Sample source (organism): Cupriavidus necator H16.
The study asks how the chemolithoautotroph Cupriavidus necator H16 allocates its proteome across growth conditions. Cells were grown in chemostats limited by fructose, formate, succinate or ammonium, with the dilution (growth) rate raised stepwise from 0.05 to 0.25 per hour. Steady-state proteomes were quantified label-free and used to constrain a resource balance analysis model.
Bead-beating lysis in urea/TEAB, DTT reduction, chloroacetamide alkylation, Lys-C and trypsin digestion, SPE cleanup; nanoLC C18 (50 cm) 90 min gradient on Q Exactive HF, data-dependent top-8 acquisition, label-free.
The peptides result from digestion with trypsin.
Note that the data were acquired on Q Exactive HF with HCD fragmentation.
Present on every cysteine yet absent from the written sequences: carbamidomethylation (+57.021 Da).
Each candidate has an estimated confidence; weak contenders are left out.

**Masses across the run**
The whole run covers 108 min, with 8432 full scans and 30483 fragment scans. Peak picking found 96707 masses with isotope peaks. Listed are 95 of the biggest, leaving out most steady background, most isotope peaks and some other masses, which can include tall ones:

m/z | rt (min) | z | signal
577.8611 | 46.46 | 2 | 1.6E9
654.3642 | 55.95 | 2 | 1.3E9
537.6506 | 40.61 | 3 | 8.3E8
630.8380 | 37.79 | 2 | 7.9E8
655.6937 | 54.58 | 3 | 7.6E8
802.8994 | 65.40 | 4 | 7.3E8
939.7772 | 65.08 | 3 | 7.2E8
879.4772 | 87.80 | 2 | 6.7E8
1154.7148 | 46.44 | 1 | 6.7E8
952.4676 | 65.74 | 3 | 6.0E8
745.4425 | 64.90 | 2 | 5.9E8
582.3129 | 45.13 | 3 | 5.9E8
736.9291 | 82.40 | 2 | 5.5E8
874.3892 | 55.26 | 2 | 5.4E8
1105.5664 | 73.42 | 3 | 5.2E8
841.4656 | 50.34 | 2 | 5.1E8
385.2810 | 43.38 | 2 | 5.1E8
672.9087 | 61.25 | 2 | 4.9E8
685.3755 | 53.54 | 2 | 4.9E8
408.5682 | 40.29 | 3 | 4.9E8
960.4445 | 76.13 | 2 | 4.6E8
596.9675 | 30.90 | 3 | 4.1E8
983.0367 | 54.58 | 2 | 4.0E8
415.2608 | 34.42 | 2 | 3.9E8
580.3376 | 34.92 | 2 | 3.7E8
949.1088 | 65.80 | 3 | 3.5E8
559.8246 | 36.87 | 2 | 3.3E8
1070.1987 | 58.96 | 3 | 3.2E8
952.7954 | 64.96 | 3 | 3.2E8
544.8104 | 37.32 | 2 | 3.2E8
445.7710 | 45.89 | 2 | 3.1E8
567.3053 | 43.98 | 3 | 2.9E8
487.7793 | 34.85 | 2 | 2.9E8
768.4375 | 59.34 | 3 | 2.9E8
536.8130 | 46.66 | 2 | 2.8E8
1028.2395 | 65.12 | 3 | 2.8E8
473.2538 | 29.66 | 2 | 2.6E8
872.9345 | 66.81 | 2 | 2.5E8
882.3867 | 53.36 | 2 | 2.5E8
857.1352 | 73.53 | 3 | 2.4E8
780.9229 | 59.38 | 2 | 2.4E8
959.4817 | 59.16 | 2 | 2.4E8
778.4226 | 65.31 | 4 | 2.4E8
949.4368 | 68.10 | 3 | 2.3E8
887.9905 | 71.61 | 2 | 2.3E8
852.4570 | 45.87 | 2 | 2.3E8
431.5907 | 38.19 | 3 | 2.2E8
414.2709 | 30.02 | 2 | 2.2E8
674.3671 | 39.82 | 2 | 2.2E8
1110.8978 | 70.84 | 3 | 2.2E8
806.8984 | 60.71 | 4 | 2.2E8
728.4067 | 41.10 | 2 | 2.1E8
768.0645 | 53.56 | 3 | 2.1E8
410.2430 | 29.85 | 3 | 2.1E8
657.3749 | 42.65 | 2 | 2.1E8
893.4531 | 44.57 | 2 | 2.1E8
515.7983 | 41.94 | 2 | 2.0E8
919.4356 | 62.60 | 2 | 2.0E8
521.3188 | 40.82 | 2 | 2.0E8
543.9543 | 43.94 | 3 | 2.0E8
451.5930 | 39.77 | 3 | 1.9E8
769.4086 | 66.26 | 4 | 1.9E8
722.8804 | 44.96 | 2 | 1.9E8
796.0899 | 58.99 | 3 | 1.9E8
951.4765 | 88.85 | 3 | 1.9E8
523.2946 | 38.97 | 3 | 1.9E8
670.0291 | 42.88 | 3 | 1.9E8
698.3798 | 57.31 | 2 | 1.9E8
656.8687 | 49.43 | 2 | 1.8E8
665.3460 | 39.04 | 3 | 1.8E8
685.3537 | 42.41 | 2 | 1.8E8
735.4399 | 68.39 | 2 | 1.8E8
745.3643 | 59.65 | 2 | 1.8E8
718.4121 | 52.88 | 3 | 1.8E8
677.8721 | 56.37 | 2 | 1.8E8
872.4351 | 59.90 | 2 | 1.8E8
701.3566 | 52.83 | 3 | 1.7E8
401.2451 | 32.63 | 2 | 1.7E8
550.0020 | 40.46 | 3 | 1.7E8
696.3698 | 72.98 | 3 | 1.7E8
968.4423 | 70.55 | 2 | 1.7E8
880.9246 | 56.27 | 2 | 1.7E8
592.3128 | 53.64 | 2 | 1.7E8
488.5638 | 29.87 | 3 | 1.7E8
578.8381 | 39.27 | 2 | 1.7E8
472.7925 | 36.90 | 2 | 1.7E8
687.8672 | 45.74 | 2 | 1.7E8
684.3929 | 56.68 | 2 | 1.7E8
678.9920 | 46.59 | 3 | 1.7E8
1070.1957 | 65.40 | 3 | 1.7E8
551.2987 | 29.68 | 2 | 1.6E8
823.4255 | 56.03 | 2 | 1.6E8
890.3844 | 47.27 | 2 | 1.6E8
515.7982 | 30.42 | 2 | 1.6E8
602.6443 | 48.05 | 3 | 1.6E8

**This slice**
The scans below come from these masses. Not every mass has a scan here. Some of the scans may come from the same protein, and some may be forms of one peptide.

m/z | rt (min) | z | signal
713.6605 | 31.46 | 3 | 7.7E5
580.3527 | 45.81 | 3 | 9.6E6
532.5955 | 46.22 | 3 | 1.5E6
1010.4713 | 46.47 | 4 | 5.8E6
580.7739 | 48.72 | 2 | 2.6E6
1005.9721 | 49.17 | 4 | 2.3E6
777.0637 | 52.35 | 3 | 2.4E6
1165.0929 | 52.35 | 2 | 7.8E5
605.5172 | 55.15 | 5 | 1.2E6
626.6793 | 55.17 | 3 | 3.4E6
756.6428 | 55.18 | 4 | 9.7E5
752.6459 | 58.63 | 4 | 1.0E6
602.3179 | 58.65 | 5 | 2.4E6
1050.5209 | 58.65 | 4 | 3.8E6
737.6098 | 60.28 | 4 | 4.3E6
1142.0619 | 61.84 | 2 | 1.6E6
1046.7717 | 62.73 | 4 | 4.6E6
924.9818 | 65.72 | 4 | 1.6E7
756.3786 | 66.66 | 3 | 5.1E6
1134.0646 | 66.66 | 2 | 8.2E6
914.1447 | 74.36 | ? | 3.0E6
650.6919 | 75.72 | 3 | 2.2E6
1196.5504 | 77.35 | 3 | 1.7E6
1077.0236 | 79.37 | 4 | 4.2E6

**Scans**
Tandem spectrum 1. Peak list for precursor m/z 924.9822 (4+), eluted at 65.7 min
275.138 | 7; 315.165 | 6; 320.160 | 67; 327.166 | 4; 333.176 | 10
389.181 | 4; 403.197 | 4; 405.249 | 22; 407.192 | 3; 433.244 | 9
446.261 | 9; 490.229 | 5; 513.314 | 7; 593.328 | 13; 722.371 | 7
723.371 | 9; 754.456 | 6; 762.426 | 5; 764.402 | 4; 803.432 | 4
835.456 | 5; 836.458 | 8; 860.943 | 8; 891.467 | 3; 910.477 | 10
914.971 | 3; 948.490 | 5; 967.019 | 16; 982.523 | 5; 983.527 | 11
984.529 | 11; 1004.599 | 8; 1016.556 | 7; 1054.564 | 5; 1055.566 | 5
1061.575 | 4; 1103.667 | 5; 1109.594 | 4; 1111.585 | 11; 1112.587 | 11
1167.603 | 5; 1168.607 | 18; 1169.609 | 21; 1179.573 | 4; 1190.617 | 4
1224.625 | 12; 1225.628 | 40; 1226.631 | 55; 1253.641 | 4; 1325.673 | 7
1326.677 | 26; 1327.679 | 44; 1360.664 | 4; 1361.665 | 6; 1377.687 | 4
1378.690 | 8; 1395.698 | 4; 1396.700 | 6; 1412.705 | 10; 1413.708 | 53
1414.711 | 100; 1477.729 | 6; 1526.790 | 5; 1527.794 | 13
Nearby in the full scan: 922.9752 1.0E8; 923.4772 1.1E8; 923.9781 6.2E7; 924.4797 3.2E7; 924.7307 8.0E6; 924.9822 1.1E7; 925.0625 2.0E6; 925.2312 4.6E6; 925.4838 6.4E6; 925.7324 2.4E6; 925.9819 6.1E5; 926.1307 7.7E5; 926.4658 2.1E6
Peak labels: 513.31: y4, 754.46: y6 +LQ, 1004.60: y8 +HI, 1103.67: y9 +V, 803.43: y14++, 860.94: y15++ +D, 910.48: y16++ +V, 967.02: y17++ +L, 1016.56: y18++ +V, 1109.59: y19++ +W, 762.43: b9, 891.47: b10 +E, 948.49: b11 +G, 1061.58: b12 +L, 1190.62: b13 +E, 1477.73: b16 +TGE
Possible identities:
- GAGGHIVAVEGLETGEWVLVDCGDAVVHILQPQLR picked at isotope +2 98%
From: Ribosomal silencing factor RsfS (rsfS, Q0KD63)

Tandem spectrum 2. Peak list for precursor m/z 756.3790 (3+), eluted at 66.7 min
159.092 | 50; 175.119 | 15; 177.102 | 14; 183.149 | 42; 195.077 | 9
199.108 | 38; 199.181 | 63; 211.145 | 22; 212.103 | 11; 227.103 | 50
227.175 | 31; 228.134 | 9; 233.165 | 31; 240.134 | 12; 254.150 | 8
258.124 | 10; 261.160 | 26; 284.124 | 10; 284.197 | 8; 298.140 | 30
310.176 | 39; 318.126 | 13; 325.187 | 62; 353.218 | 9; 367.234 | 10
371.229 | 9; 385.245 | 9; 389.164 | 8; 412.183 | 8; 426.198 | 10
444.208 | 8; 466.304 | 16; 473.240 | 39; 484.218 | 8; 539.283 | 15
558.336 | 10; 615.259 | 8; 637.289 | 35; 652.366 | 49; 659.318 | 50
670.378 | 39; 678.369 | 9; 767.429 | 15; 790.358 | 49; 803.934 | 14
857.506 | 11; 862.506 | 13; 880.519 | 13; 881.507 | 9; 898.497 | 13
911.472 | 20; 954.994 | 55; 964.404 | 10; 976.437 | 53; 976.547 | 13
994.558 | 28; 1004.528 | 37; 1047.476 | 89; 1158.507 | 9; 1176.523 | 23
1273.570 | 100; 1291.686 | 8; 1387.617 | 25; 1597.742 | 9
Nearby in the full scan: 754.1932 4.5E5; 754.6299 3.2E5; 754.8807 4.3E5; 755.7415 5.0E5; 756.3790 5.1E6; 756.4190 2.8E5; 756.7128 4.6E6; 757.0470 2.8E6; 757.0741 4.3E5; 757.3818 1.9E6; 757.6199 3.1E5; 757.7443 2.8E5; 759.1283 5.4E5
Peak labels: 310.18: y2 +YK, 473.24: y3 +Y, 659.32: y4 +W, 790.36: y5 +M, 976.44: y6 +W, 1047.48: y7 +A, 1176.52: y8 +E, 1273.57: y9 +P, 637.29: y9++, 1387.62: y10 +N, 1597.74: y12 +PI, 227.18: b2 +LL, 284.20: b3 +G, 385.25: b4 +T, 670.38: b7 +VGE, 767.43: b8 +P, 880.52: b9 +I, 994.56: b10 +N, 1291.69: b13 +PEA, 1158.51: y8-H2O, 367.23: b4-H2O, 466.30: b5-H2O, 652.37: b7-H2O, 862.51: b9-H2O, 976.55: b10-H2O, 199.18: a2, 183.15: int. PI-CO, 199.11: int. EP-CO, 211.15: int. PI, 212.10: int. NP, 227.10: int. EP, 228.13: int. IN, 258.12: int. AW, 284.12: int. GEP, 298.14: int. PEA, 318.13: int. WM, 325.19: int. PIN, 371.23: int. LGTV, 389.16: int. AWM, 412.18: int. NPEA, 484.22: int. PEAW, 615.26: int. PEAWM, 159.09: immonium W
Possible identities:
- LLGTVGEPINPEAWMWYYK 99%
From: Acetyl-coenzyme A synthetase (acsA, P31638)

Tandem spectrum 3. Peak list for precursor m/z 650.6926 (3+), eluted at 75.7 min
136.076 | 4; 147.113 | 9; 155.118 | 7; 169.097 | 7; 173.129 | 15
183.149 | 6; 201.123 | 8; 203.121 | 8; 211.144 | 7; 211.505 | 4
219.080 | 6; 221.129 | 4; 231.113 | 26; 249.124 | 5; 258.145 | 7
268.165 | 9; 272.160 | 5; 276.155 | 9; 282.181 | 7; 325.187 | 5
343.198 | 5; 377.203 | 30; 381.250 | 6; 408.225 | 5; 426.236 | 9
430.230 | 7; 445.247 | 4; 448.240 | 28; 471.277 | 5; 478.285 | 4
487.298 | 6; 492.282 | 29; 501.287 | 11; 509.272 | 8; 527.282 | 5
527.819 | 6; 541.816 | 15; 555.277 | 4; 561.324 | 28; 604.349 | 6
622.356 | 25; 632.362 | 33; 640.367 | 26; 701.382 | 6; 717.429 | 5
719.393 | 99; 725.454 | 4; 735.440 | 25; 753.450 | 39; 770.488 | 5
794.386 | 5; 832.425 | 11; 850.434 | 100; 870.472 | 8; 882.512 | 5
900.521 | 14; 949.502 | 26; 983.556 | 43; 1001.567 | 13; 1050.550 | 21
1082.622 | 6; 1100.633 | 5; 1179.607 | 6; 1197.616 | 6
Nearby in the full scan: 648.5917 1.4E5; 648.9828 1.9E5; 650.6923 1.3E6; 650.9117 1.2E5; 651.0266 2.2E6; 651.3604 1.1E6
Peak labels: 147.11: y1 +K, 276.16: y2 +E, 377.20: y3 +T, 448.24: y4 +A, 561.32: y5 +L, 632.36: y6 +A, 719.39: y7 +S, 850.43: y8 +M, 949.50: y9 +V, 1050.55: y10 +T, 1197.62: y11 +F, 870.47: y17++, 211.14: b2 +LP, 282.18: b3 +A, 381.25: b4 +V, 640.37: b7 +GTT, 753.45: b8 +I, 900.52: b9 +F, 1001.57: b10 +T, 1100.63: b11 +V, 258.15: y2-H2O, 430.23: y4-H2O, 272.16: y5-H2O++, 701.38: y7-H2O, 832.43: y8-H2O, 1179.61: y11-H2O, 622.36: b7-H2O, 735.44: b8-H2O, 882.51: b9-H2O, 983.56: b10-H2O, 1082.62: b11-H2O, 183.15: a2, 725.45: a8, 169.10: int. PA, 173.13: int. TV-CO, 201.12: int. TV, 219.08: int. MS, 221.13: int. FT-CO, 231.11: int. FT-H2O, 249.12: int. FT, 268.17: int. PAV, 325.19: int. PAVG, 343.20: int. SALA, 426.24: int. PAVGT, 527.28: int. PAVGTT
Possible identities:
- LPAVGTTIFTVMSALATEK 98%
From: Aspartate/tyrosine/aromatic aminotransferase (H16_A1104, Q0KCM6)

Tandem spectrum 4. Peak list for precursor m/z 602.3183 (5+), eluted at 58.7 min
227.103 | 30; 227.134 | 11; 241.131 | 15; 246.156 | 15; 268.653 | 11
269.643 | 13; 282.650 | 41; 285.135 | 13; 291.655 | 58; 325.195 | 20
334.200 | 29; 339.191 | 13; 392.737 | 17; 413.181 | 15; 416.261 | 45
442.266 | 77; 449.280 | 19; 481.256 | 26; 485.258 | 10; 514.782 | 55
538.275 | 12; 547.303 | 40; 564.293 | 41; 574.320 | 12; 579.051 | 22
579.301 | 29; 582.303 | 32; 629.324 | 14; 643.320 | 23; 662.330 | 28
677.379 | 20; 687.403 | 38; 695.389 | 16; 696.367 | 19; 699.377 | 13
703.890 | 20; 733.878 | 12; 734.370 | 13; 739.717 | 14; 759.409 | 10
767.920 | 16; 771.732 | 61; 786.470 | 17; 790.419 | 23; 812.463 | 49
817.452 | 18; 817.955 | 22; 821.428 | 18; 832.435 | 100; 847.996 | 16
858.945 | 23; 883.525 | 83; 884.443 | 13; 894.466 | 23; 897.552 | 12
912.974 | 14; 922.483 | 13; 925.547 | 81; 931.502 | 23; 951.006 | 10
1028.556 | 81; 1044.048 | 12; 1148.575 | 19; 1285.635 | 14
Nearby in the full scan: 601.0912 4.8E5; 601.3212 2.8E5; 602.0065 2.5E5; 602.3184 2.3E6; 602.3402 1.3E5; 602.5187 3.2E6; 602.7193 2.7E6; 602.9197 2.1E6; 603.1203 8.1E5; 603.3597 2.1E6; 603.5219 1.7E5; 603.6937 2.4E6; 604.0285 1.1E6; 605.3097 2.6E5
Peak labels: 246.16: y2 +AR, 416.26: y4 +GL, 547.30: y5 +M, 662.33: y6 +D, 832.44: y8 +GI, 931.50: y9 +V, 1028.56: y10 +P, 514.78: y10++, 733.88: y14++, 790.42: y15++ +L, 858.95: y16++ +H, 894.47: y17++ +A, 951.01: y18++ +L, 1044.05: y19++ +W, 696.37: y19+++, 771.73: y21+++ +PE, 481.26: b4, 241.13: b4++, 582.30: b5 +T, 291.66: b5++, 695.39: b6 +L, 564.29: b5-H2O, 282.65: b5-H2O++, 677.38: b6-H2O, 339.19: b6-H2O++, 912.97: b16-H2O++, 227.10: int. PE, 285.14: int. FH, 413.18: int. PEW
Possible identities:
- PVFHTLPEWLAHLETAHPVGIDMGLAR 99%
From: Dihydrofolate synthase/folylpolyglutamate synthase (folC, Q0K8H9)

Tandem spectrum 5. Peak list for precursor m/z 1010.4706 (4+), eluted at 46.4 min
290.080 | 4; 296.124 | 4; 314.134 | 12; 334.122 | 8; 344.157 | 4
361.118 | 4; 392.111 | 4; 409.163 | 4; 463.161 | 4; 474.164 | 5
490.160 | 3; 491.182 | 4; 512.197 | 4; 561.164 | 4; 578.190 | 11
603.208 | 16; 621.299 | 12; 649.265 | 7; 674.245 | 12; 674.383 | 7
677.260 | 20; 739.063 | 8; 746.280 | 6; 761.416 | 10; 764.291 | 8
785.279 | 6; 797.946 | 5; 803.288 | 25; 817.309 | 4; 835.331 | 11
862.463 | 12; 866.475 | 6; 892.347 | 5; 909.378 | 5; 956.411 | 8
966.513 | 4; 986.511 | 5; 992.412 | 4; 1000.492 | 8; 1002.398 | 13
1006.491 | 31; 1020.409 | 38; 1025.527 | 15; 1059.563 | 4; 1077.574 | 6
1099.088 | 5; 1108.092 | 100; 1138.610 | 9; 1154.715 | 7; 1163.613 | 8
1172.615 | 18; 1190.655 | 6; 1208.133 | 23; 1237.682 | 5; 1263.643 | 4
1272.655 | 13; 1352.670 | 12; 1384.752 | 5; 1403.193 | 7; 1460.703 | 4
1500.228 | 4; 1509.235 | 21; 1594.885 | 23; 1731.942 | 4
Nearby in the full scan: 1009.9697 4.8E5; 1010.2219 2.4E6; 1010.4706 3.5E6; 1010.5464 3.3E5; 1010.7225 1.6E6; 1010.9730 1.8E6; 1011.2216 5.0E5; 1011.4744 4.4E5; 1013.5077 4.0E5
Peak labels: 674.38: y7, 761.42: y8 +S, 862.46: y9 +T, 1025.53: y10 +Y, 1138.61: y11 +L, 1237.68: y12 +V, 1384.75: y13 +F, 1594.89: y15 +PL, 797.95: y15++, 1731.94: y16 +H, 866.48: y16++, 966.51: y18++ +AE, 1059.56: y20++ +VS, 1108.09: y21++ +P, 739.06: y21+++, 1172.62: y22++ +E, 1208.13: y23++ +A, 1272.66: y24++ +E, 1352.67: y25++ +C, 1403.19: y26++ +T, 1460.70: y27++ +D, 1509.24: y28++ +P, 1006.49: y28+++, 334.12: b2 +WM[Oxidation], 463.16: b3 +E, 578.19: b4 +D, 677.26: b5 +V, 764.29: b6 +S, 835.33: b7 +A, 892.35: b8 +G, 1020.41: b9 +Q, 1099.09: y21-H2O++, 1163.61: y22-H2O++, 1263.64: y24-H2O++, 1500.23: y28-H2O++, 746.28: b6-H2O, 956.41: b9-CH4SO, 1002.40: b9-H2O, 649.27: a5, 992.41: a9, 290.08: int. CE, 296.12: int. PDT-H2O, 314.13: int. PDT, 344.16: int. SAGQ, 361.12: int. CEA, 392.11: int. M[Oxidation]ED, 474.16: int. PDTC, 490.16: int. CEAE, 491.18: int. M[Oxidation]EDV, 603.21: int. PDTCE, 621.30: int. PVSAEH, 674.25: int. PDTCEA
Possible identities:
- WM[Oxidation]EDVSAGQPDTCEAEPVSAEHPLFVLYTSGSTGKPK picked at isotope +2 98%
From: Acetyl-coenzyme A synthetase (acsA, P31638)

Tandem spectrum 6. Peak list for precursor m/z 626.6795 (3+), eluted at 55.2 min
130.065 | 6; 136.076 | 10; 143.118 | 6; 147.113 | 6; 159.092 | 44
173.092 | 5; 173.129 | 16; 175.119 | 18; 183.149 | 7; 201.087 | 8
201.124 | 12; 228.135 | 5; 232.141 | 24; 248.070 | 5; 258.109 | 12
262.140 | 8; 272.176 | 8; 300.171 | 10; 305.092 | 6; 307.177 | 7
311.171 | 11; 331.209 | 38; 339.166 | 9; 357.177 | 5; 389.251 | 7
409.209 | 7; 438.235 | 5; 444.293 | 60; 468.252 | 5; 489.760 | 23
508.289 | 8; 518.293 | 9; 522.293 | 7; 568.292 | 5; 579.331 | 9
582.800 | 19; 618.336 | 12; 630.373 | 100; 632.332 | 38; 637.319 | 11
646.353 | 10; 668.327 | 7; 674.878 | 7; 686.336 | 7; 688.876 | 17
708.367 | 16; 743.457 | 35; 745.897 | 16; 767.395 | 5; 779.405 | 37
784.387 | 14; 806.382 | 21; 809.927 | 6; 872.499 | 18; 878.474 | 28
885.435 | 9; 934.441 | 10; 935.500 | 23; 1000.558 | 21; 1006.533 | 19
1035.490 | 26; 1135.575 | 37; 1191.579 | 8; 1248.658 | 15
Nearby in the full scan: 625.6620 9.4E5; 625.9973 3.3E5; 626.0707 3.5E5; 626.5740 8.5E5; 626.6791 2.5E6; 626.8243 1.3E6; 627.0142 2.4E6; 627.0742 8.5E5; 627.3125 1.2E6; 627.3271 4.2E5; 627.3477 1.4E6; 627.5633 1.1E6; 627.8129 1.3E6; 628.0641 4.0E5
Peak labels: 175.12: y1 +R, 232.14: y2 +G, 331.21: y3 +V, 444.29: y4 +L, 630.37: y5 +W, 743.46: y6 +L, 872.50: y7 +E, 1000.56: y9 +GA, 201.12: b2 +SL, 508.29: b5 +VAH, 579.33: b6 +A, 708.37: b7 +E, 779.41: b8 +A, 878.47: b9 +V, 935.50: b10 +G, 468.25: b10++, 1006.53: b11 +A, 1135.58: b12 +E, 568.29: b12++, 1248.66: b13 +L, 307.18: y5-NH3++, 745.90: y14-NH3++, 173.13: a2, 173.09: int. AE-CO, 201.09: int. AE, 228.14: int. AVG, 258.11: int. GAE, 272.18: int. LW-CO, 300.17: int. LW, 357.18: int. EAVG, 159.09: immonium W
Possible identities:
- SLVAHAEAVGAELWLVGR 99%
From: Dihydrofolate synthase/folylpolyglutamate synthase (folC, Q0K8H9)
Looks chimeric with: IDRPGARPDWVINQTFDLFDK, charge 4, m/z 626.57; its peaks: 147.11: y1, 262.14: y2, 409.21: y3, 522.29: y4, 637.32: y5, 784.39: y6, 885.44: y7

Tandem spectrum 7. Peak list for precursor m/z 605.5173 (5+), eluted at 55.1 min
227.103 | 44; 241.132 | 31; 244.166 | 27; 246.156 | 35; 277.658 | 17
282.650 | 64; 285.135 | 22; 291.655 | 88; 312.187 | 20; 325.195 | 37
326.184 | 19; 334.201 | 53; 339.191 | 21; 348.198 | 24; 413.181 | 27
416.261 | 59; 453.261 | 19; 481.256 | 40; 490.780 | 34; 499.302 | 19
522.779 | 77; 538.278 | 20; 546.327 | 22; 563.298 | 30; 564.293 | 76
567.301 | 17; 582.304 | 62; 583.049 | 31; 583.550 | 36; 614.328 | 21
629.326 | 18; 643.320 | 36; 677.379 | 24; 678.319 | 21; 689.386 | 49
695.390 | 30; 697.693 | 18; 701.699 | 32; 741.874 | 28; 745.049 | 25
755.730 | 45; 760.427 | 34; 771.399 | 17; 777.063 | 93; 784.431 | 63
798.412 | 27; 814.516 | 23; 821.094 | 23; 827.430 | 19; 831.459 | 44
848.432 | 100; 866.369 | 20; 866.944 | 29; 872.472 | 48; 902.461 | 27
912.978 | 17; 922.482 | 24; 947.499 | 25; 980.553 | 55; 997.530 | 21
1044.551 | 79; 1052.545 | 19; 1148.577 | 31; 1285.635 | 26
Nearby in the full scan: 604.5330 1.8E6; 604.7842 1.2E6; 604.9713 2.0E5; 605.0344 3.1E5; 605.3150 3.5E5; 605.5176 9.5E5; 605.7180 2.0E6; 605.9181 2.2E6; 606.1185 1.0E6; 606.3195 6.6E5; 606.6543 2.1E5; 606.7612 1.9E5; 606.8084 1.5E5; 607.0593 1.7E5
Compared with scan 4, the neutral mass is about 15.99 Da heavier. The peaks in common include scan 4's b4, b4++, b5, b5++, b6, y2 and y4. Shifted by that mass: scan 4's y5 to 563.30, y6 to 678.32, y8 to 848.43, y9 to 947.50, y10 to 1044.55.
Peak labels: 246.16: y2 +AR, 416.26: y4 +GL, 563.30: y5 +M[Oxidation], 678.32: y6 +D, 848.43: y8 +GI, 947.50: y9 +V, 1044.55: y10 +P, 522.78: y10++, 741.87: y14++, 798.41: y15++ +L, 866.94: y16++ +H, 902.46: y17++ +A, 701.70: y19+++ +WL, 777.06: y21+++ +PE, 481.26: b4, 241.13: b4++, 582.30: b5 +T, 291.66: b5++, 695.39: b6 +L, 348.20: b6++, 745.05: b20+++, 821.09: b22+++ +ID, 499.30: y5-CH4SO, 614.33: y6-CH4SO, 784.43: y8-CH4SO, 980.55: y10-CH4SO, 490.78: y10-CH4SO++, 326.18: b3-H2O, 564.29: b5-H2O, 282.65: b5-H2O++, 677.38: b6-H2O, 339.19: b6-H2O++, 912.98: b16-H2O++, 453.26: a4, 227.10: int. PE, 285.14: int. FH, 413.18: int. PEW
Possible identities:
- PVFHTLPEWLAHLETAHPVGIDM[Oxidation]GLAR 99%
From: Dihydrofolate synthase/folylpolyglutamate synthase (folC, Q0K8H9)

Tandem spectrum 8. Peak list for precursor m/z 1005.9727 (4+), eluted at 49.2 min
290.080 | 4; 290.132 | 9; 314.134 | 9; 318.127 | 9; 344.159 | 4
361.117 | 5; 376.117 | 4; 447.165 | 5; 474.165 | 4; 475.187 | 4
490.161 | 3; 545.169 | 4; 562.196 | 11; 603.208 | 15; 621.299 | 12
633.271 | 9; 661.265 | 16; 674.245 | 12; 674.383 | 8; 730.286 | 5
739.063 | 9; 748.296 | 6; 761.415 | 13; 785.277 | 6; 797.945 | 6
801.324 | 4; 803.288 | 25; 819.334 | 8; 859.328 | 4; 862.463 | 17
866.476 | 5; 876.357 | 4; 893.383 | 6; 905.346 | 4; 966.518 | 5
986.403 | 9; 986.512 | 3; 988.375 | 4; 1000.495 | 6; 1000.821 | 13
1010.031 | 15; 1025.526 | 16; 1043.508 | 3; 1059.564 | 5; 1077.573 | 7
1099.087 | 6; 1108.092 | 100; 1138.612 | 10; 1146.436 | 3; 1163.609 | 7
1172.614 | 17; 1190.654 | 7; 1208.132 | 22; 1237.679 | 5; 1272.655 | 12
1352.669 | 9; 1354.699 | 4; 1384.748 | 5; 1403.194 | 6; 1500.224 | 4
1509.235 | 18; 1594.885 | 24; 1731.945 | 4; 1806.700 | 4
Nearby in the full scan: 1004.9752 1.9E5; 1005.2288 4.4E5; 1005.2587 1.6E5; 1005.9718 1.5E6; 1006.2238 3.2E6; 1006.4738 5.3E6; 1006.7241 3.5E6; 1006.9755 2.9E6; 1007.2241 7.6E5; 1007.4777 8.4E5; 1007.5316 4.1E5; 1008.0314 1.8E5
Peak labels: 674.38: y7, 761.42: y8 +S, 862.46: y9 +T, 1025.53: y10 +Y, 1138.61: y11 +L, 1237.68: y12 +V, 1384.75: y13 +F, 1594.89: y15 +PL, 797.95: y15++, 1731.95: y16 +H, 866.48: y16++, 966.52: y18++ +AE, 1010.03: y19++ +S, 1059.56: y20++ +V, 1108.09: y21++ +P, 739.06: y21+++, 1172.61: y22++ +E, 1208.13: y23++ +A, 1272.66: y24++ +E, 1352.67: y25++ +C, 1403.19: y26++ +T, 1509.24: y28++ +PD, 318.13: b2 +WM, 447.17: b3 +E, 562.20: b4 +D, 661.27: b5 +V, 748.30: b6 +S, 819.33: b7 +A, 876.36: b8 +G, 1806.70: b16, 1099.09: y21-H2O++, 1163.61: y22-H2O++, 1500.22: y28-H2O++, 730.29: b6-H2O, 801.32: b7-H2O, 986.40: b9-H2O, 290.13: a2, 633.27: a5, 290.08: int. CE, 314.13: int. PDT, 344.16: int. SAGQ, 361.12: int. CEA, 376.12: int. MED, 474.17: int. PDTC, 475.19: int. MEDV, 490.16: int. CEAE, 603.21: int. PDTCE, 621.30: int. PVSAEH, 674.25: int. PDTCEA
Possible identities:
- WMEDVSAGQPDTCEAEPVSAEHPLFVLYTSGSTGKPK 99%
From: Acetyl-coenzyme A synthetase (acsA, P31638)

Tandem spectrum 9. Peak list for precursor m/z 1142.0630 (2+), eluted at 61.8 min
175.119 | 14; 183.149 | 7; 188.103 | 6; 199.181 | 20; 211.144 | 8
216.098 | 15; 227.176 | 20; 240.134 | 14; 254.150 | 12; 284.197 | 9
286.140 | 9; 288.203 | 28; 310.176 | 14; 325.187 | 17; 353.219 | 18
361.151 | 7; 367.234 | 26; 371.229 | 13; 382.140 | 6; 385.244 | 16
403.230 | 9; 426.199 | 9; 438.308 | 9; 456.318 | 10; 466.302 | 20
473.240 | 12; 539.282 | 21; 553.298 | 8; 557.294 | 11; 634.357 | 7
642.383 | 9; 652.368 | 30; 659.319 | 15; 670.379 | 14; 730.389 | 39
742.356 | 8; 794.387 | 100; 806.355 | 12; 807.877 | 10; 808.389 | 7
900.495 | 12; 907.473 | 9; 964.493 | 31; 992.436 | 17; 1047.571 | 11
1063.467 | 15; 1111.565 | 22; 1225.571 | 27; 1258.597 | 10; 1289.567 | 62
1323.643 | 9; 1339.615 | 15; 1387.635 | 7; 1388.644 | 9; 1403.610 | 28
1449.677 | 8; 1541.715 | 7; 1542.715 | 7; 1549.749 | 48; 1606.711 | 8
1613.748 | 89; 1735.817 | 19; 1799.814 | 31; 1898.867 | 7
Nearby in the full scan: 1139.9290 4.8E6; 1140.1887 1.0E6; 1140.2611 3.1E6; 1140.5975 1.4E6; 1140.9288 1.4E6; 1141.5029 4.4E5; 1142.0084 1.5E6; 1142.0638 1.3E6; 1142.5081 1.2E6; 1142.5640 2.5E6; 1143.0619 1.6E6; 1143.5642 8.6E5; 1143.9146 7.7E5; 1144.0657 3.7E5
Against scan 2, this peptide measures about 16.00 Da heavier. Shared peaks include scan 2's b2, b3, b4, b7, y2, y3 and y4. Shifted by that mass: that scan's y5 to 806.36, y6 to 992.44, y7 to 1063.47, y9 to 1289.57, y10 to 1403.61.
Peak labels: 310.18: y2 +YK, 473.24: y3 +Y, 659.32: y4 +W, 806.36: y5 +M[Oxidation], 992.44: y6 +W, 1063.47: y7 +A, 1289.57: y9 +PE, 1403.61: y10 +N, 1613.75: y12 +PI, 1799.81: y14 +GE, 1898.87: y15 +V, 227.18: b2 +LL, 284.20: b3 +G, 385.24: b4 +T, 670.38: b7 +VGE, 742.36: y5-CH4SO, 1225.57: y9-CH4SO, 1339.62: y10-CH4SO, 1549.75: y12-CH4SO, 1735.82: y14-CH4SO, 367.23: b4-H2O, 466.30: b5-H2O, 652.37: b7-H2O, 199.18: a2, 642.38: a7, 286.14: int. VGE, 325.19: int. PIN, 371.23: int. LGTV
Possible identities:
- LLGTVGEPINPEAWM[Oxidation]WYYK 99%
From: Acetyl-coenzyme A synthetase (acsA, P31638)

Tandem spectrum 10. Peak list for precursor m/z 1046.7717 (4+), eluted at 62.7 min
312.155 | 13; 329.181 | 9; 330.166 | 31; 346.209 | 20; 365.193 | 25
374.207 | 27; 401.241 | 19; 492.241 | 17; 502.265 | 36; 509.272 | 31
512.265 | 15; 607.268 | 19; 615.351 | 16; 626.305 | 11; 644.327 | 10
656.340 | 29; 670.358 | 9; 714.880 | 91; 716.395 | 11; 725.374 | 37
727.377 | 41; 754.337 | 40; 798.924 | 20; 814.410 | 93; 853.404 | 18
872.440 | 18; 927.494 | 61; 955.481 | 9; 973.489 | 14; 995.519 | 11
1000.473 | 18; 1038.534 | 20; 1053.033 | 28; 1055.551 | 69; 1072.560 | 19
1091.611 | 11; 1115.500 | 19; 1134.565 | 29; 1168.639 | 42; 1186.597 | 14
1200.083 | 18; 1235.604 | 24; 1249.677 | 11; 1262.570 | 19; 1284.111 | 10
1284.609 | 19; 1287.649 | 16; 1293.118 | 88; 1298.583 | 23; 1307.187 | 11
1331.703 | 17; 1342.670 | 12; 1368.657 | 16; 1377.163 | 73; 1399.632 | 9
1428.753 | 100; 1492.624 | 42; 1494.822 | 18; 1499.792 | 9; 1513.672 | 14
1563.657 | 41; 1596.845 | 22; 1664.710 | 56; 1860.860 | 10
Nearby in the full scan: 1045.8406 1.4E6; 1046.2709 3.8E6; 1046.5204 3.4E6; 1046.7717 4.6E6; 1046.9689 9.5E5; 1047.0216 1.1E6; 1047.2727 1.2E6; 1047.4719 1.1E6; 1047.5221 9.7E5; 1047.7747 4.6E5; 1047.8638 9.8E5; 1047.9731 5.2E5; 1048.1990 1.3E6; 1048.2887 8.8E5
Peak labels: 346.21: y3 +QAK, 509.27: y4 +Y, 656.34: y5 +F, 727.38: y6 +A, 814.41: y7 +S, 927.49: y8 +L, 1055.55: y9 +Q, 1168.64: y10 +L, 1331.70: y11 +Y, 1428.75: y12 +P, 714.88: y12++, 1499.79: y13 +A, 1596.85: y14 +P, 798.92: y14++, 365.19: b3 +VHQ, 512.27: b4 +F, 626.31: b5 +N, 725.37: b6 +V, 872.44: b7 +F, 973.49: b8 +T, 1072.56: b9 +V, 1186.60: b10 +N, 1287.65: b11 +T, 644.33: b11++, 995.52: b18++, 1053.03: b19++ +D, 1134.57: b20++ +Y, 1200.08: b21++ +M, 1235.60: b22++ +A, 1293.12: b23++ +D, 1377.16: b25++ +PA, 329.18: y3-NH3, 492.24: y4-NH3, 1038.53: y9-NH3, 955.48: b8-H2O, 1284.11: b23-H2O++, 1284.61: b23-NH3++, 1368.66: b25-NH3++, 374.21: int. PYL, 502.27: int. PYLQ, 615.35: int. PYLQL, 670.36: int. PAPYLQ
Possible identities:
- VHQFNVFTVNTPVQHGLADYMADPAPYLQLSAFYQAK picked at isotope +3 99%
From: Aspartate/tyrosine/aromatic aminotransferase (H16_A1104, Q0KCM6)

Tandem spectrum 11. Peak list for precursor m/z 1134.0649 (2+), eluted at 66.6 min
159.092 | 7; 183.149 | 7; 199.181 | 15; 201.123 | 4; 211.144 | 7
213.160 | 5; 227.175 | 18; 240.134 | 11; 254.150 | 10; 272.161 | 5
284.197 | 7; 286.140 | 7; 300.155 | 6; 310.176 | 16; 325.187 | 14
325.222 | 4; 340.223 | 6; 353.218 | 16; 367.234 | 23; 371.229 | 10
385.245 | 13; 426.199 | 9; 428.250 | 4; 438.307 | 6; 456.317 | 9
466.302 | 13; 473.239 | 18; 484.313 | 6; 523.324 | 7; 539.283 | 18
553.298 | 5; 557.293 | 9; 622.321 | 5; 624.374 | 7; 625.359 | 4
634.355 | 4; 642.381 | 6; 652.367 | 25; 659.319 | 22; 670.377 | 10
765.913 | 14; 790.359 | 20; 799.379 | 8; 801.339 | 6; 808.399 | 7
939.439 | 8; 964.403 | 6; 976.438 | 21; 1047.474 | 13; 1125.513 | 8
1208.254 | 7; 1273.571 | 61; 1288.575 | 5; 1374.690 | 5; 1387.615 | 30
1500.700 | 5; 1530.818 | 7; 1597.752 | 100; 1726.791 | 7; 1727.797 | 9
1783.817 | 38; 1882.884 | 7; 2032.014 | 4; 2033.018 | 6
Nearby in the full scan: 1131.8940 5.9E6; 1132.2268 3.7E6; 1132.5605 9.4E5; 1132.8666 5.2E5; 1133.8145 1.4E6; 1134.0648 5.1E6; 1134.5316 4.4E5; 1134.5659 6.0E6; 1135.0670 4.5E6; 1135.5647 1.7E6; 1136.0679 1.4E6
Same neutral mass as scan 2, in a different charge state and at about the same time. The peaks in common include scan 2's y3, y4, y5, y6, y7, y9, y10 and y12.
Peak labels: 310.18: y2 +YK, 473.24: y3 +Y, 659.32: y4 +W, 790.36: y5 +M, 976.44: y6 +W, 1047.47: y7 +A, 1273.57: y9 +PE, 1387.62: y10 +N, 1500.70: y11 +I, 1597.75: y12 +P, 799.38: y12++, 1726.79: y13 +E, 1783.82: y14 +G, 1882.88: y15 +V, 227.18: b2 +LL, 284.20: b3 +G, 385.25: b4 +T, 484.31: b5 +V, 670.38: b7 +GE, 367.23: b4-H2O, 466.30: b5-H2O, 523.32: b6-H2O, 652.37: b7-H2O, 199.18: a2, 456.32: a5, 642.38: a7, 183.15: int. PI-CO, 201.12: int. TV, 211.14: int. PI, 254.15: int. LGT-H2O, 272.16: int. LGT, 286.14: int. VGE, 325.19: int. PIN, 371.23: int. LGTV, 622.32: int. PINPEA, 801.34: int. PEAWMW, 159.09: immonium W, 1727.80: y13 M+1
Possible identities:
- LLGTVGEPINPEAWMWYYK 99%
From: Acetyl-coenzyme A synthetase (acsA, P31638)

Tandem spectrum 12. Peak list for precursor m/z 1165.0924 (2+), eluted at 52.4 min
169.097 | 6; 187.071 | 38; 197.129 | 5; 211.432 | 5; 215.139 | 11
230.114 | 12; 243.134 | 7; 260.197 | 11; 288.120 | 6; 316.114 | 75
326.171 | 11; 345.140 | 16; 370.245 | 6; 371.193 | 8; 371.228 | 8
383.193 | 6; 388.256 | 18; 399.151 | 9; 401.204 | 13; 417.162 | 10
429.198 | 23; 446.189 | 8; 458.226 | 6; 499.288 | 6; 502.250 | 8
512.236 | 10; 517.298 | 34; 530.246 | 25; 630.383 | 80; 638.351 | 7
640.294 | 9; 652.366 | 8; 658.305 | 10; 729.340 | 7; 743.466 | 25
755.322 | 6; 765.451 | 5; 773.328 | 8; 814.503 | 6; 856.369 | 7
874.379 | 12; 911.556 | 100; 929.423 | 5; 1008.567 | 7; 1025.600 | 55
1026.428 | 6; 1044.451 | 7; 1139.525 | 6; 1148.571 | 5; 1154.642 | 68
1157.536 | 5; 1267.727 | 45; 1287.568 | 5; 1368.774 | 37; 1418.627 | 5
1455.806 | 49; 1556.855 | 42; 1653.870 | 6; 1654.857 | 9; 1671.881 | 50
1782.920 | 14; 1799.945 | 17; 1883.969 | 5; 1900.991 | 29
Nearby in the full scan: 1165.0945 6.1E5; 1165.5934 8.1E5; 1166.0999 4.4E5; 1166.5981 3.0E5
Peak labels: 260.20: y2 +LK, 388.26: y3 +Q, 517.30: y4 +E, 630.38: y5 +L, 743.47: y6 +I, 814.50: y7 +A, 911.56: y8 +P, 1025.60: y9 +N, 1154.64: y10 +E, 1267.73: y11 +L, 1368.77: y12 +T, 1455.81: y13 +S, 1556.86: y14 +T, 1671.88: y15 +D, 1799.95: y16 +Q, 1900.99: y17 +T, 187.07: b2 +GE, 316.11: b3 +E, 429.20: b4 +I, 530.25: b5 +T, 658.31: b6 +Q, 773.33: b7 +D, 874.38: b8 +T, 1418.63: b13, 370.25: y3-H2O, 371.23: y3-NH3, 499.29: y4-H2O, 1008.57: y9-NH3, 1653.87: y15-H2O, 1654.86: y15-NH3, 1782.92: y16-NH3, 1883.97: y17-NH3, 512.24: b5-H2O, 640.29: b6-H2O, 755.32: b7-H2O, 856.37: b8-H2O, 1044.45: b10-H2O, 1157.54: b11-H2O, 1287.57: b12-NH3, 288.12: a3, 401.20: a4, 502.25: a5, 169.10: int. PA, 197.13: int. IT-H2O, 215.14: int. IT, 230.11: int. TQ, 243.13: int. EI, 345.14: int. TQD, 371.19: int. LEQ, 446.19: int. TQDT, 458.23: int. ITQD, 652.37: int. PAILEQ
Possible identities:
- GEEITQDTSTLENPAILEQLK 99%
From: Acetyl-coenzyme A synthetase (acsA, P31638)

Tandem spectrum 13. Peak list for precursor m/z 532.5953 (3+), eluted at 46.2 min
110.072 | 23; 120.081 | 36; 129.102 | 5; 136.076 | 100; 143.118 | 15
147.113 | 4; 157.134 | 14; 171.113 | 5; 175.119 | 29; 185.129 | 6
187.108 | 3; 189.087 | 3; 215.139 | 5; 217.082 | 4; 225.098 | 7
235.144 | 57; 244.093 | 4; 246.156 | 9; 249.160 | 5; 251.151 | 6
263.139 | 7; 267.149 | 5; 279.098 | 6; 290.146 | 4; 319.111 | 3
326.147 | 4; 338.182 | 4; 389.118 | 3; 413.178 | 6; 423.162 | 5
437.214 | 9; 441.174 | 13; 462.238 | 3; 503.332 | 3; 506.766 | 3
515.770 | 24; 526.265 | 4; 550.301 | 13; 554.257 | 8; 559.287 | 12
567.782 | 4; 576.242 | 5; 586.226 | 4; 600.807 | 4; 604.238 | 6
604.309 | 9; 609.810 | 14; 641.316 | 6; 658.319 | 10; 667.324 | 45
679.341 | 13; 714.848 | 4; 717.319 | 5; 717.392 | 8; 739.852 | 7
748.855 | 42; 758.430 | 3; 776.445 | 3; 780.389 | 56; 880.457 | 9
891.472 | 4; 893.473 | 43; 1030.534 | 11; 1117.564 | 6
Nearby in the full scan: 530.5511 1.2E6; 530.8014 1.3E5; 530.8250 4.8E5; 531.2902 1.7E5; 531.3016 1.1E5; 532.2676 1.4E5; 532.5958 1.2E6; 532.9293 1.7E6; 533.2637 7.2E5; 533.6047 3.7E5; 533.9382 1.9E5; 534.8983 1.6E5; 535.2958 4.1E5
Peak labels: 175.12: y1 +R, 290.15: y2 +D, 437.21: y3 +F, 550.30: y4 +L, 679.34: y5 +E, 780.39: y6 +T, 893.47: y7 +L, 1030.53: y8 +H, 515.77: y8++, 1117.56: y9 +S, 559.29: y9++, 609.81: y10++ +T, 667.32: y11++ +D, 748.86: y12++ +Y, 263.14: b2 +VY, 506.77: y8-H2O++, 600.81: y10-H2O++, 658.32: y11-H2O++, 739.85: y12-H2O++, 235.14: a2, 189.09: int. TS, 215.14: int. LT, 217.08: int. DT, 225.10: int. SH, 251.15: int. HL, 279.10: int. YD, 326.15: int. TSH, 338.18: int. SHL, 441.17: int. DTSH, 110.07: immonium H, 120.08: immonium F, 136.08: immonium Y
Possible identities:
- VYDTSHLTELFDR 99%
From: Ribosomal silencing factor RsfS (rsfS, Q0KD63)
Looks chimeric with: ALYLAAWEK, charge 2, m/z 532.79; its peaks: 147.11: y1, 185.13: b2, 462.24: y3, 604.31: y5, 717.39: y6, 880.46: y7

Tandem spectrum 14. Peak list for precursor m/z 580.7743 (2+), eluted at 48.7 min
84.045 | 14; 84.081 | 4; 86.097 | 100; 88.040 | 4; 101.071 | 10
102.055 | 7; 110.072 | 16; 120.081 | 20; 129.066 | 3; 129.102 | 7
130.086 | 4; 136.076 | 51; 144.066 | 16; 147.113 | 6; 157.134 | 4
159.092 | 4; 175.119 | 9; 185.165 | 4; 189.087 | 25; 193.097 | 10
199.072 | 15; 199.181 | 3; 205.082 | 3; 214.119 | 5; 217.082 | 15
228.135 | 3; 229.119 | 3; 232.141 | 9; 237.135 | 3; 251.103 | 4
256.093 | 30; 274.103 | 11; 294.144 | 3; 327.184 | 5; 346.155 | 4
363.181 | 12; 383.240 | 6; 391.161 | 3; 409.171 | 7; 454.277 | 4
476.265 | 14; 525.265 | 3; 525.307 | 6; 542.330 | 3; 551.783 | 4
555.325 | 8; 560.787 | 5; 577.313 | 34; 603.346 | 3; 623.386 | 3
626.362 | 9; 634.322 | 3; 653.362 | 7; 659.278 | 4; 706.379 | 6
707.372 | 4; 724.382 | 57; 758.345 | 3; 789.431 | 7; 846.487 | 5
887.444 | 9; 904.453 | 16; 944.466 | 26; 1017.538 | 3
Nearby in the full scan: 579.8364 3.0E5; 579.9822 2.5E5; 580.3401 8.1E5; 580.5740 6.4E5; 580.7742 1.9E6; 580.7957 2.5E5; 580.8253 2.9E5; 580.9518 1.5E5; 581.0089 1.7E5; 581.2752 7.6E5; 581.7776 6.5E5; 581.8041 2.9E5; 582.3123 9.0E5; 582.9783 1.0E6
Peak labels: 175.12: y1 +R, 232.14: y2 +G, 363.18: y3 +M, 476.27: y4 +I, 577.31: y5 +T, 724.38: y6 +F, 887.44: y7 +Y, 944.47: y8 +G, 217.08: b2 +DT, 274.10: b3 +G, 346.16: y3-NH3, 199.07: b2-H2O, 256.09: b3-H2O, 88.04: a1, 189.09: a2, 86.10: immonium L/I, 120.08: immonium F, 136.08: immonium Y
Possible identities:
- DTGYFTIMGR 99%
From: Acetyl-coenzyme A synthetase (acsA, P31638)

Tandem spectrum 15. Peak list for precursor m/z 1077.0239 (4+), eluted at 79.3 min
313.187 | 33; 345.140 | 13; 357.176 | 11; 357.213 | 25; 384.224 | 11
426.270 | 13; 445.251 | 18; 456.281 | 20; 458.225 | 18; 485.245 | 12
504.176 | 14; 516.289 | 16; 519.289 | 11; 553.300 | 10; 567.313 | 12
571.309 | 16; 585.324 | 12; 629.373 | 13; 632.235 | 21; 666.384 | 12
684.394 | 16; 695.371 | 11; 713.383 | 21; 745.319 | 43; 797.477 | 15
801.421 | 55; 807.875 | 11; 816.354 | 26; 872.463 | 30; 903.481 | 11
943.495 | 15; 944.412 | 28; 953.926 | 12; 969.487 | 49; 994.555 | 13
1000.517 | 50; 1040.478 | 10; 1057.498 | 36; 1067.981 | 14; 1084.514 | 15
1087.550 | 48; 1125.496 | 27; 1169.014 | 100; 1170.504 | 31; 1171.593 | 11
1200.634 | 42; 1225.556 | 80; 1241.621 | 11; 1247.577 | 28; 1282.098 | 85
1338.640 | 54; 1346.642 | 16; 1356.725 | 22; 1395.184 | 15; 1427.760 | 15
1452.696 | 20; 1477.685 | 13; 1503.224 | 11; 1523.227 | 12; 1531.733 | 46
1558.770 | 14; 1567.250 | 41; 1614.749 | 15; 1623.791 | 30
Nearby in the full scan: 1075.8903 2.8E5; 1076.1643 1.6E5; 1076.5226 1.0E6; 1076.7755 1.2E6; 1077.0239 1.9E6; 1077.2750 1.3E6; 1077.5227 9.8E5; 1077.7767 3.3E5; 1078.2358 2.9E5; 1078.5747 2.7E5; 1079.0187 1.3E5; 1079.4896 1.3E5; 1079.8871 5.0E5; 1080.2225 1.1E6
Peak labels: 519.29: y5, 969.49: y9, 485.25: y9++, 1084.51: y10 +D, 1247.58: y11 +Y, 1346.64: y12 +V, 1477.69: y13 +M, 1614.75: y14 +H, 807.88: y14++, 953.93: y16++ +YE, 1067.98: y18++ +EV, 1125.50: y19++ +D, 1169.01: y20++ +S, 1225.56: y21++ +L, 1282.10: y22++ +L, 1338.64: y23++ +L, 1395.18: y24++ +I, 1452.70: y25++ +D, 1503.22: y26++ +T, 1531.73: y27++ +G, 1567.25: y28++ +A, 1623.79: y29++ +L, 504.18: b5, 632.24: b6 +Q, 745.32: b7 +L, 816.35: b8 +A, 944.41: b9 +Q, 1057.50: b10 +I, 1241.62: b12 +LA, 1523.23: y27-NH3++, 1040.48: b10-NH3, 313.19: int. QLA, 345.14: int. AGTD, 357.18: int. DQL, 426.27: int. LAQI
Possible identities:
- AADMDQLAQILAGTDILLLSDEVYEHMVYDGQQHASVSR picked at isotope +2 99%
From: Aspartate/tyrosine/aromatic aminotransferase (H16_A1104, Q0KCM6)

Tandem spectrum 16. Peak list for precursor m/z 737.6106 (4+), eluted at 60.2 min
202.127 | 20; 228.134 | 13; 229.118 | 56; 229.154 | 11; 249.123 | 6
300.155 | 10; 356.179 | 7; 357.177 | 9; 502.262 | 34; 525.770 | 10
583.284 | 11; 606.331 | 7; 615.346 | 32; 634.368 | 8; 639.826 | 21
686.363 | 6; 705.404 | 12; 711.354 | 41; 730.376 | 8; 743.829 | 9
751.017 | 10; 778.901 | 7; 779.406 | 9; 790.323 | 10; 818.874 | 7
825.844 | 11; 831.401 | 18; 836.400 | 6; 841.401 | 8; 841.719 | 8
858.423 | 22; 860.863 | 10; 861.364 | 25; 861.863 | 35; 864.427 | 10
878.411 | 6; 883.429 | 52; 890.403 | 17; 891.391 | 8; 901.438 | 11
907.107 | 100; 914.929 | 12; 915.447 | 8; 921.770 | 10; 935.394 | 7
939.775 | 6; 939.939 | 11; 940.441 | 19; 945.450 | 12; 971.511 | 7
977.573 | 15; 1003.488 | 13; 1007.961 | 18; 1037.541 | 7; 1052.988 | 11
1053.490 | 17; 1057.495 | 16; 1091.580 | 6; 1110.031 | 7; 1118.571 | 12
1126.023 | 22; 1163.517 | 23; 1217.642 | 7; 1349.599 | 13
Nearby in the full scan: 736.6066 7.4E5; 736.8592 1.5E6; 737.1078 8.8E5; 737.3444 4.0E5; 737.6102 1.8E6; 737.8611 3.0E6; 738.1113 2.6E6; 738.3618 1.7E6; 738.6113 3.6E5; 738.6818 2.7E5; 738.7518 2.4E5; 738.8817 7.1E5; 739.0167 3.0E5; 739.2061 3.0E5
Peak labels: 502.26: y4, 615.35: y5 +L, 730.38: y6 +D, 890.40: y7 +C, 1003.49: y8 +L, 1163.52: y9 +C, 1349.60: y10 +W, 743.83: y11++ +H, 914.93: y14++ +KVD, 1007.96: y16++ +AD, 1057.50: y17++ +V, 1126.02: y18++ +H, 751.02: y18+++, 831.40: y20+++ +LQ, 864.43: y21+++ +V, 883.43: y22+++ +G, 907.11: y23+++ +A, 229.12: b2 +DI, 300.16: b3 +A, 357.18: b4 +G, 228.13: int. AGV
Possible identities:
- DIAGVLQHVADKVDHWCLCDLPTER 99%
From: Dihydrofolate synthase/folylpolyglutamate synthase (folC, Q0K8H9)

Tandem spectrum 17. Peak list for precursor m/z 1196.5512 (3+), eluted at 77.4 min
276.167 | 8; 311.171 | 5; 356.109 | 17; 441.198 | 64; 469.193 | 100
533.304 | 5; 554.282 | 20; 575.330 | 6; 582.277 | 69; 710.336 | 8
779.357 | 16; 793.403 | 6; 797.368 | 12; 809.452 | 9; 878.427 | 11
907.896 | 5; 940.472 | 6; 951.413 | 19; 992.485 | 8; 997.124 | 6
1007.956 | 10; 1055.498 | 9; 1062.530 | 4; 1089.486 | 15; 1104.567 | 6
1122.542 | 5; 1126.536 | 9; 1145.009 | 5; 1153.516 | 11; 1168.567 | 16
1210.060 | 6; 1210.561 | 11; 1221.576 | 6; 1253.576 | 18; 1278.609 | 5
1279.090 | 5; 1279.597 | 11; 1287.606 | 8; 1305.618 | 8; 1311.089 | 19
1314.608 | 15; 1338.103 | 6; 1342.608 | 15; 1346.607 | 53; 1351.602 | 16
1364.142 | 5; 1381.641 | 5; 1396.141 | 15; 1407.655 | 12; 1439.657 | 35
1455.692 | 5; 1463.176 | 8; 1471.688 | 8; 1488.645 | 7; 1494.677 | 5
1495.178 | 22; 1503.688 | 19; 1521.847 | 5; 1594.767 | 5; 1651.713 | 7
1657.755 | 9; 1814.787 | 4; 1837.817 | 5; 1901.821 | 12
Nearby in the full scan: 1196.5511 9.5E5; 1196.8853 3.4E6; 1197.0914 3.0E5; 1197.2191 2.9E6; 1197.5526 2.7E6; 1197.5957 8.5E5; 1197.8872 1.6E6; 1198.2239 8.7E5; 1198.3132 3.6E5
Peak labels: 276.17: y2 +TR, 575.33: y4 +WL, 793.40: y6 +AM[Oxidation], 940.47: y7 +F, 1055.50: y8 +D, 1126.54: y9 +A, 1342.61: y11 +SE, 1455.69: y12 +L, 1657.76: y14 +SD, 1122.54: b10, 1381.64: b12 +CV, 1062.53: y9-CH4SO, 1278.61: y11-CH4SO
Possible identities:
- LLPSDGTYFQCVDYSAISDLSEADFAM[Oxidation]WLTR 90%
From: Aspartate/tyrosine/aromatic aminotransferase (H16_A1104, Q0KCM6)

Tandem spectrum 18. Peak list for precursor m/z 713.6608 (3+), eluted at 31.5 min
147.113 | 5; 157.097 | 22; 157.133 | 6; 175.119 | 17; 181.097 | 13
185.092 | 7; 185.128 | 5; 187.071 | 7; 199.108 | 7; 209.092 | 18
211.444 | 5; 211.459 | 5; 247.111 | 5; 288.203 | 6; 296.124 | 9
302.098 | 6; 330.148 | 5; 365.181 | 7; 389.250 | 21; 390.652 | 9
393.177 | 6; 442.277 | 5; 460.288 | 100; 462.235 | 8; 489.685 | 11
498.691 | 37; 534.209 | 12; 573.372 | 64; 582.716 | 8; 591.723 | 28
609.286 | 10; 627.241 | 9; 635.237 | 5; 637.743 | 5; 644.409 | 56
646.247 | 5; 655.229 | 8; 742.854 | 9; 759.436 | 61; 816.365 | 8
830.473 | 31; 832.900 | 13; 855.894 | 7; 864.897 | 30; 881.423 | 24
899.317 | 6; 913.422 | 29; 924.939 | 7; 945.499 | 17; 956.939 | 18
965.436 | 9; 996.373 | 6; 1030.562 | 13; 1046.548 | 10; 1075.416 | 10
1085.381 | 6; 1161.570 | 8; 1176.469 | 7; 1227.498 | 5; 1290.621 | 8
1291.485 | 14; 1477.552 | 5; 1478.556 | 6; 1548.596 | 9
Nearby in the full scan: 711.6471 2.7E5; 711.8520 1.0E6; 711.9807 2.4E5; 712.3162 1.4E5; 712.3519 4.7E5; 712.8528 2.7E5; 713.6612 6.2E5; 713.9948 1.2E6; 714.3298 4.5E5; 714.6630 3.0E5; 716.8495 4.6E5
Peak labels: 175.12: y1 +R, 288.20: y2 +I, 389.25: y3 +T, 460.29: y4 +A, 573.37: y5 +I, 644.41: y6 +A, 759.44: y7 +D, 830.47: y8 +A, 945.50: y9 +D, 1046.55: y10 +T, 1161.57: y11 +D, 1290.62: y12 +E, 742.85: y14++ +GH, 816.37: y15++ +M[Oxidation], 864.90: y16++ +P, 913.42: y17++ +P, 609.29: y17+++, 956.94: y18++ +S, 442.28: y4-H2O, 832.90: y16-CH4SO++, 855.89: y16-H2O++, 881.42: y17-CH4SO++, 924.94: y18-CH4SO++, 209.09: b2-H2O, 296.12: b3-H2O, 393.18: b4-H2O, 1075.42: b10-H2O, 1176.47: b11-H2O, 1291.49: b12-H2O, 646.25: b12-H2O++, 1477.55: b14-H2O, 1548.60: b15-H2O, 199.11: a2, 157.10: int. PS-CO, 157.13: int. AI-CO, 185.09: int. PS, 185.13: int. AI, 187.07: int. DA, 302.10: int. DAD, 1478.56: b14-H2O M+1
Possible identities:
- EPSPPM[Oxidation]GHEDTDADAIATIR 99%
From: Ribosomal silencing factor RsfS (rsfS, Q0KD63)

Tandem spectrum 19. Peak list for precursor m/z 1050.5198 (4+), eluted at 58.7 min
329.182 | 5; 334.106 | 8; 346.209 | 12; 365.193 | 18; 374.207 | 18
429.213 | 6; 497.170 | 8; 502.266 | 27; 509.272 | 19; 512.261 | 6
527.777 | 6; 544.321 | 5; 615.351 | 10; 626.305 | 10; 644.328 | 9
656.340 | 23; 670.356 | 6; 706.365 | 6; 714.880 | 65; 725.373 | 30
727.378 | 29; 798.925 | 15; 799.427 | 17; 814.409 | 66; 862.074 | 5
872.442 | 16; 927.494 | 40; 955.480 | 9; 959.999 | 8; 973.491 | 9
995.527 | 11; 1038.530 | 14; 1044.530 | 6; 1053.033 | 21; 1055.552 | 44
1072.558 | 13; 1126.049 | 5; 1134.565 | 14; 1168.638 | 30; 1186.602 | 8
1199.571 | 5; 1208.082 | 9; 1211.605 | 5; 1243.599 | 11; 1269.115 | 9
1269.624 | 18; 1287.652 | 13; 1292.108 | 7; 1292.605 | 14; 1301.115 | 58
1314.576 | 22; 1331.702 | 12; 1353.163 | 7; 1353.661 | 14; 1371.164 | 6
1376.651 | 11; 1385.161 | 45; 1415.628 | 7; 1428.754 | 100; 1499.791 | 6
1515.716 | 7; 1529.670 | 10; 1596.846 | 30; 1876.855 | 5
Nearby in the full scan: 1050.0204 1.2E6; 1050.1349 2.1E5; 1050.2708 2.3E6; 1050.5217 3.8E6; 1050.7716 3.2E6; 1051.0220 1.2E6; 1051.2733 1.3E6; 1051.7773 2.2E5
Peak labels: 346.21: y3 +QAK, 509.27: y4 +Y, 656.34: y5 +F, 727.38: y6 +A, 814.41: y7 +S, 927.49: y8 +L, 1055.55: y9 +Q, 1168.64: y10 +L, 1331.70: y11 +Y, 1428.75: y12 +P, 714.88: y12++, 1499.79: y13 +A, 1596.85: y14 +P, 798.93: y14++, 365.19: b3 +VHQ, 512.26: b4 +F, 626.31: b5 +N, 725.37: b6 +V, 872.44: b7 +F, 973.49: b8 +T, 1072.56: b9 +V, 1186.60: b10 +N, 1287.65: b11 +T, 644.33: b11++, 960.00: b17++, 995.53: b18++ +A, 1053.03: b19++ +D, 1134.57: b20++ +Y, 1208.08: b21++ +M[Oxidation], 1243.60: b22++ +A, 1301.12: b23++ +D, 1385.16: b25++ +PA, 329.18: y3-NH3, 1038.53: y9-NH3, 706.37: y12-NH3++, 955.48: b8-H2O, 527.78: b9-H2O++, 1126.05: b20-NH3++, 1199.57: b21-NH3++, 1292.11: b23-H2O++, 1292.61: b23-NH3++, 1376.65: b25-NH3++, 334.11: int. M[Oxidation]AD, 374.21: int. PYL, 429.21: int. PAPY, 497.17: int. ADYM[Oxidation], 502.27: int. PYLQ, 615.35: int. PYLQL, 670.36: int. PAPYLQ, 799.43: y14++ M+1
Possible identities:
- VHQFNVFTVNTPVQHGLADYM[Oxidation]ADPAPYLQLSAFYQAK picked at isotope +2 99%
From: Aspartate/tyrosine/aromatic aminotransferase (H16_A1104, Q0KCM6)

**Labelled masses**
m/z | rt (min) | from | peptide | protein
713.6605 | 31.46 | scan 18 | EPSPPM[Oxidation]GHEDTDADAIATIR | rsfS
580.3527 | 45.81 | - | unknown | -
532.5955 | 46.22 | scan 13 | VYDTSHLTELFDR | rsfS
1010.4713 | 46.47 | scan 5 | WM[Oxidation]EDVSAGQPDTCEAEPVSAEHPLFVLYTSGSTGKPK picked at isotope +2 | acsA
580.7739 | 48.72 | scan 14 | DTGYFTIMGR | acsA
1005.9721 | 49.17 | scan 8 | WMEDVSAGQPDTCEAEPVSAEHPLFVLYTSGSTGKPK | acsA
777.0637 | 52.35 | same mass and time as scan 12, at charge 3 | GEEITQDTSTLENPAILEQLK | acsA
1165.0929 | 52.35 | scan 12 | GEEITQDTSTLENPAILEQLK | acsA
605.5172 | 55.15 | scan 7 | PVFHTLPEWLAHLETAHPVGIDM[Oxidation]GLAR | folC
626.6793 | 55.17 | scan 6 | SLVAHAEAVGAELWLVGR | folC
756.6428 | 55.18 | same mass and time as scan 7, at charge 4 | PVFHTLPEWLAHLETAHPVGIDM[Oxidation]GLAR | folC
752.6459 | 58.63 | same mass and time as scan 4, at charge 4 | PVFHTLPEWLAHLETAHPVGIDMGLAR | folC
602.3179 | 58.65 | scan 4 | PVFHTLPEWLAHLETAHPVGIDMGLAR | folC
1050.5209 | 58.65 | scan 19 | VHQFNVFTVNTPVQHGLADYM[Oxidation]ADPAPYLQLSAFYQAK picked at isotope +2 | Aspartate/tyrosine/aromatic aminotransferase (Q0KCM6)
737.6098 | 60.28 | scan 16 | DIAGVLQHVADKVDHWCLCDLPTER | folC
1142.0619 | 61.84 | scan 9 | LLGTVGEPINPEAWM[Oxidation]WYYK | acsA
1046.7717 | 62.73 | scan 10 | VHQFNVFTVNTPVQHGLADYMADPAPYLQLSAFYQAK picked at isotope +3 | Aspartate/tyrosine/aromatic aminotransferase (Q0KCM6)
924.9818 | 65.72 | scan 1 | GAGGHIVAVEGLETGEWVLVDCGDAVVHILQPQLR picked at isotope +2 | rsfS
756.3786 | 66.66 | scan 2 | LLGTVGEPINPEAWMWYYK | acsA
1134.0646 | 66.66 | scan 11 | LLGTVGEPINPEAWMWYYK | acsA
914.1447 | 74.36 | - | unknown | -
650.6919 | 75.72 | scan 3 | LPAVGTTIFTVMSALATEK | Aspartate/tyrosine/aromatic aminotransferase (Q0KCM6)
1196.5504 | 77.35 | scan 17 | LLPSDGTYFQCVDYSAISDLSEADFAM[Oxidation]WLTR | Aspartate/tyrosine/aromatic aminotransferase (Q0KCM6)
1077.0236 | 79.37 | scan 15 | AADMDQLAQILAGTDILLLSDEVYEHMVYDGQQHASVSR picked at isotope +2 | Aspartate/tyrosine/aromatic aminotransferase (Q0KCM6)

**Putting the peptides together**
- Scans 1, 13 and 18: 3 peptides of Ribosomal silencing factor RsfS (rsfS, Q0KD63). These scans cover residues 24-36, 61-95 and 158-177 of its 245 residues.
- Scans 2, 5, 8, 9, 11, 12 and 14: 4 peptides of Acetyl-coenzyme A synthetase (acsA, P31638). These scans cover residues 242-278, 392-410, 519-528 and 637-657 of its 660 residues.
- Scans 3, 10, 15, 17 and 19: 4 peptides of Aspartate/tyrosine/aromatic aminotransferase (H16_A1104, Q0KCM6). These scans cover residues 20-38, 190-228, 269-305 and 320-350 of its 393 residues.
- Scans 4, 6, 7 and 16: 3 peptides of Dihydrofolate synthase/folylpolyglutamate synthase (folC, Q0K8H9). These scans cover residues 2-28, 205-222 and 344-368 of its 436 residues.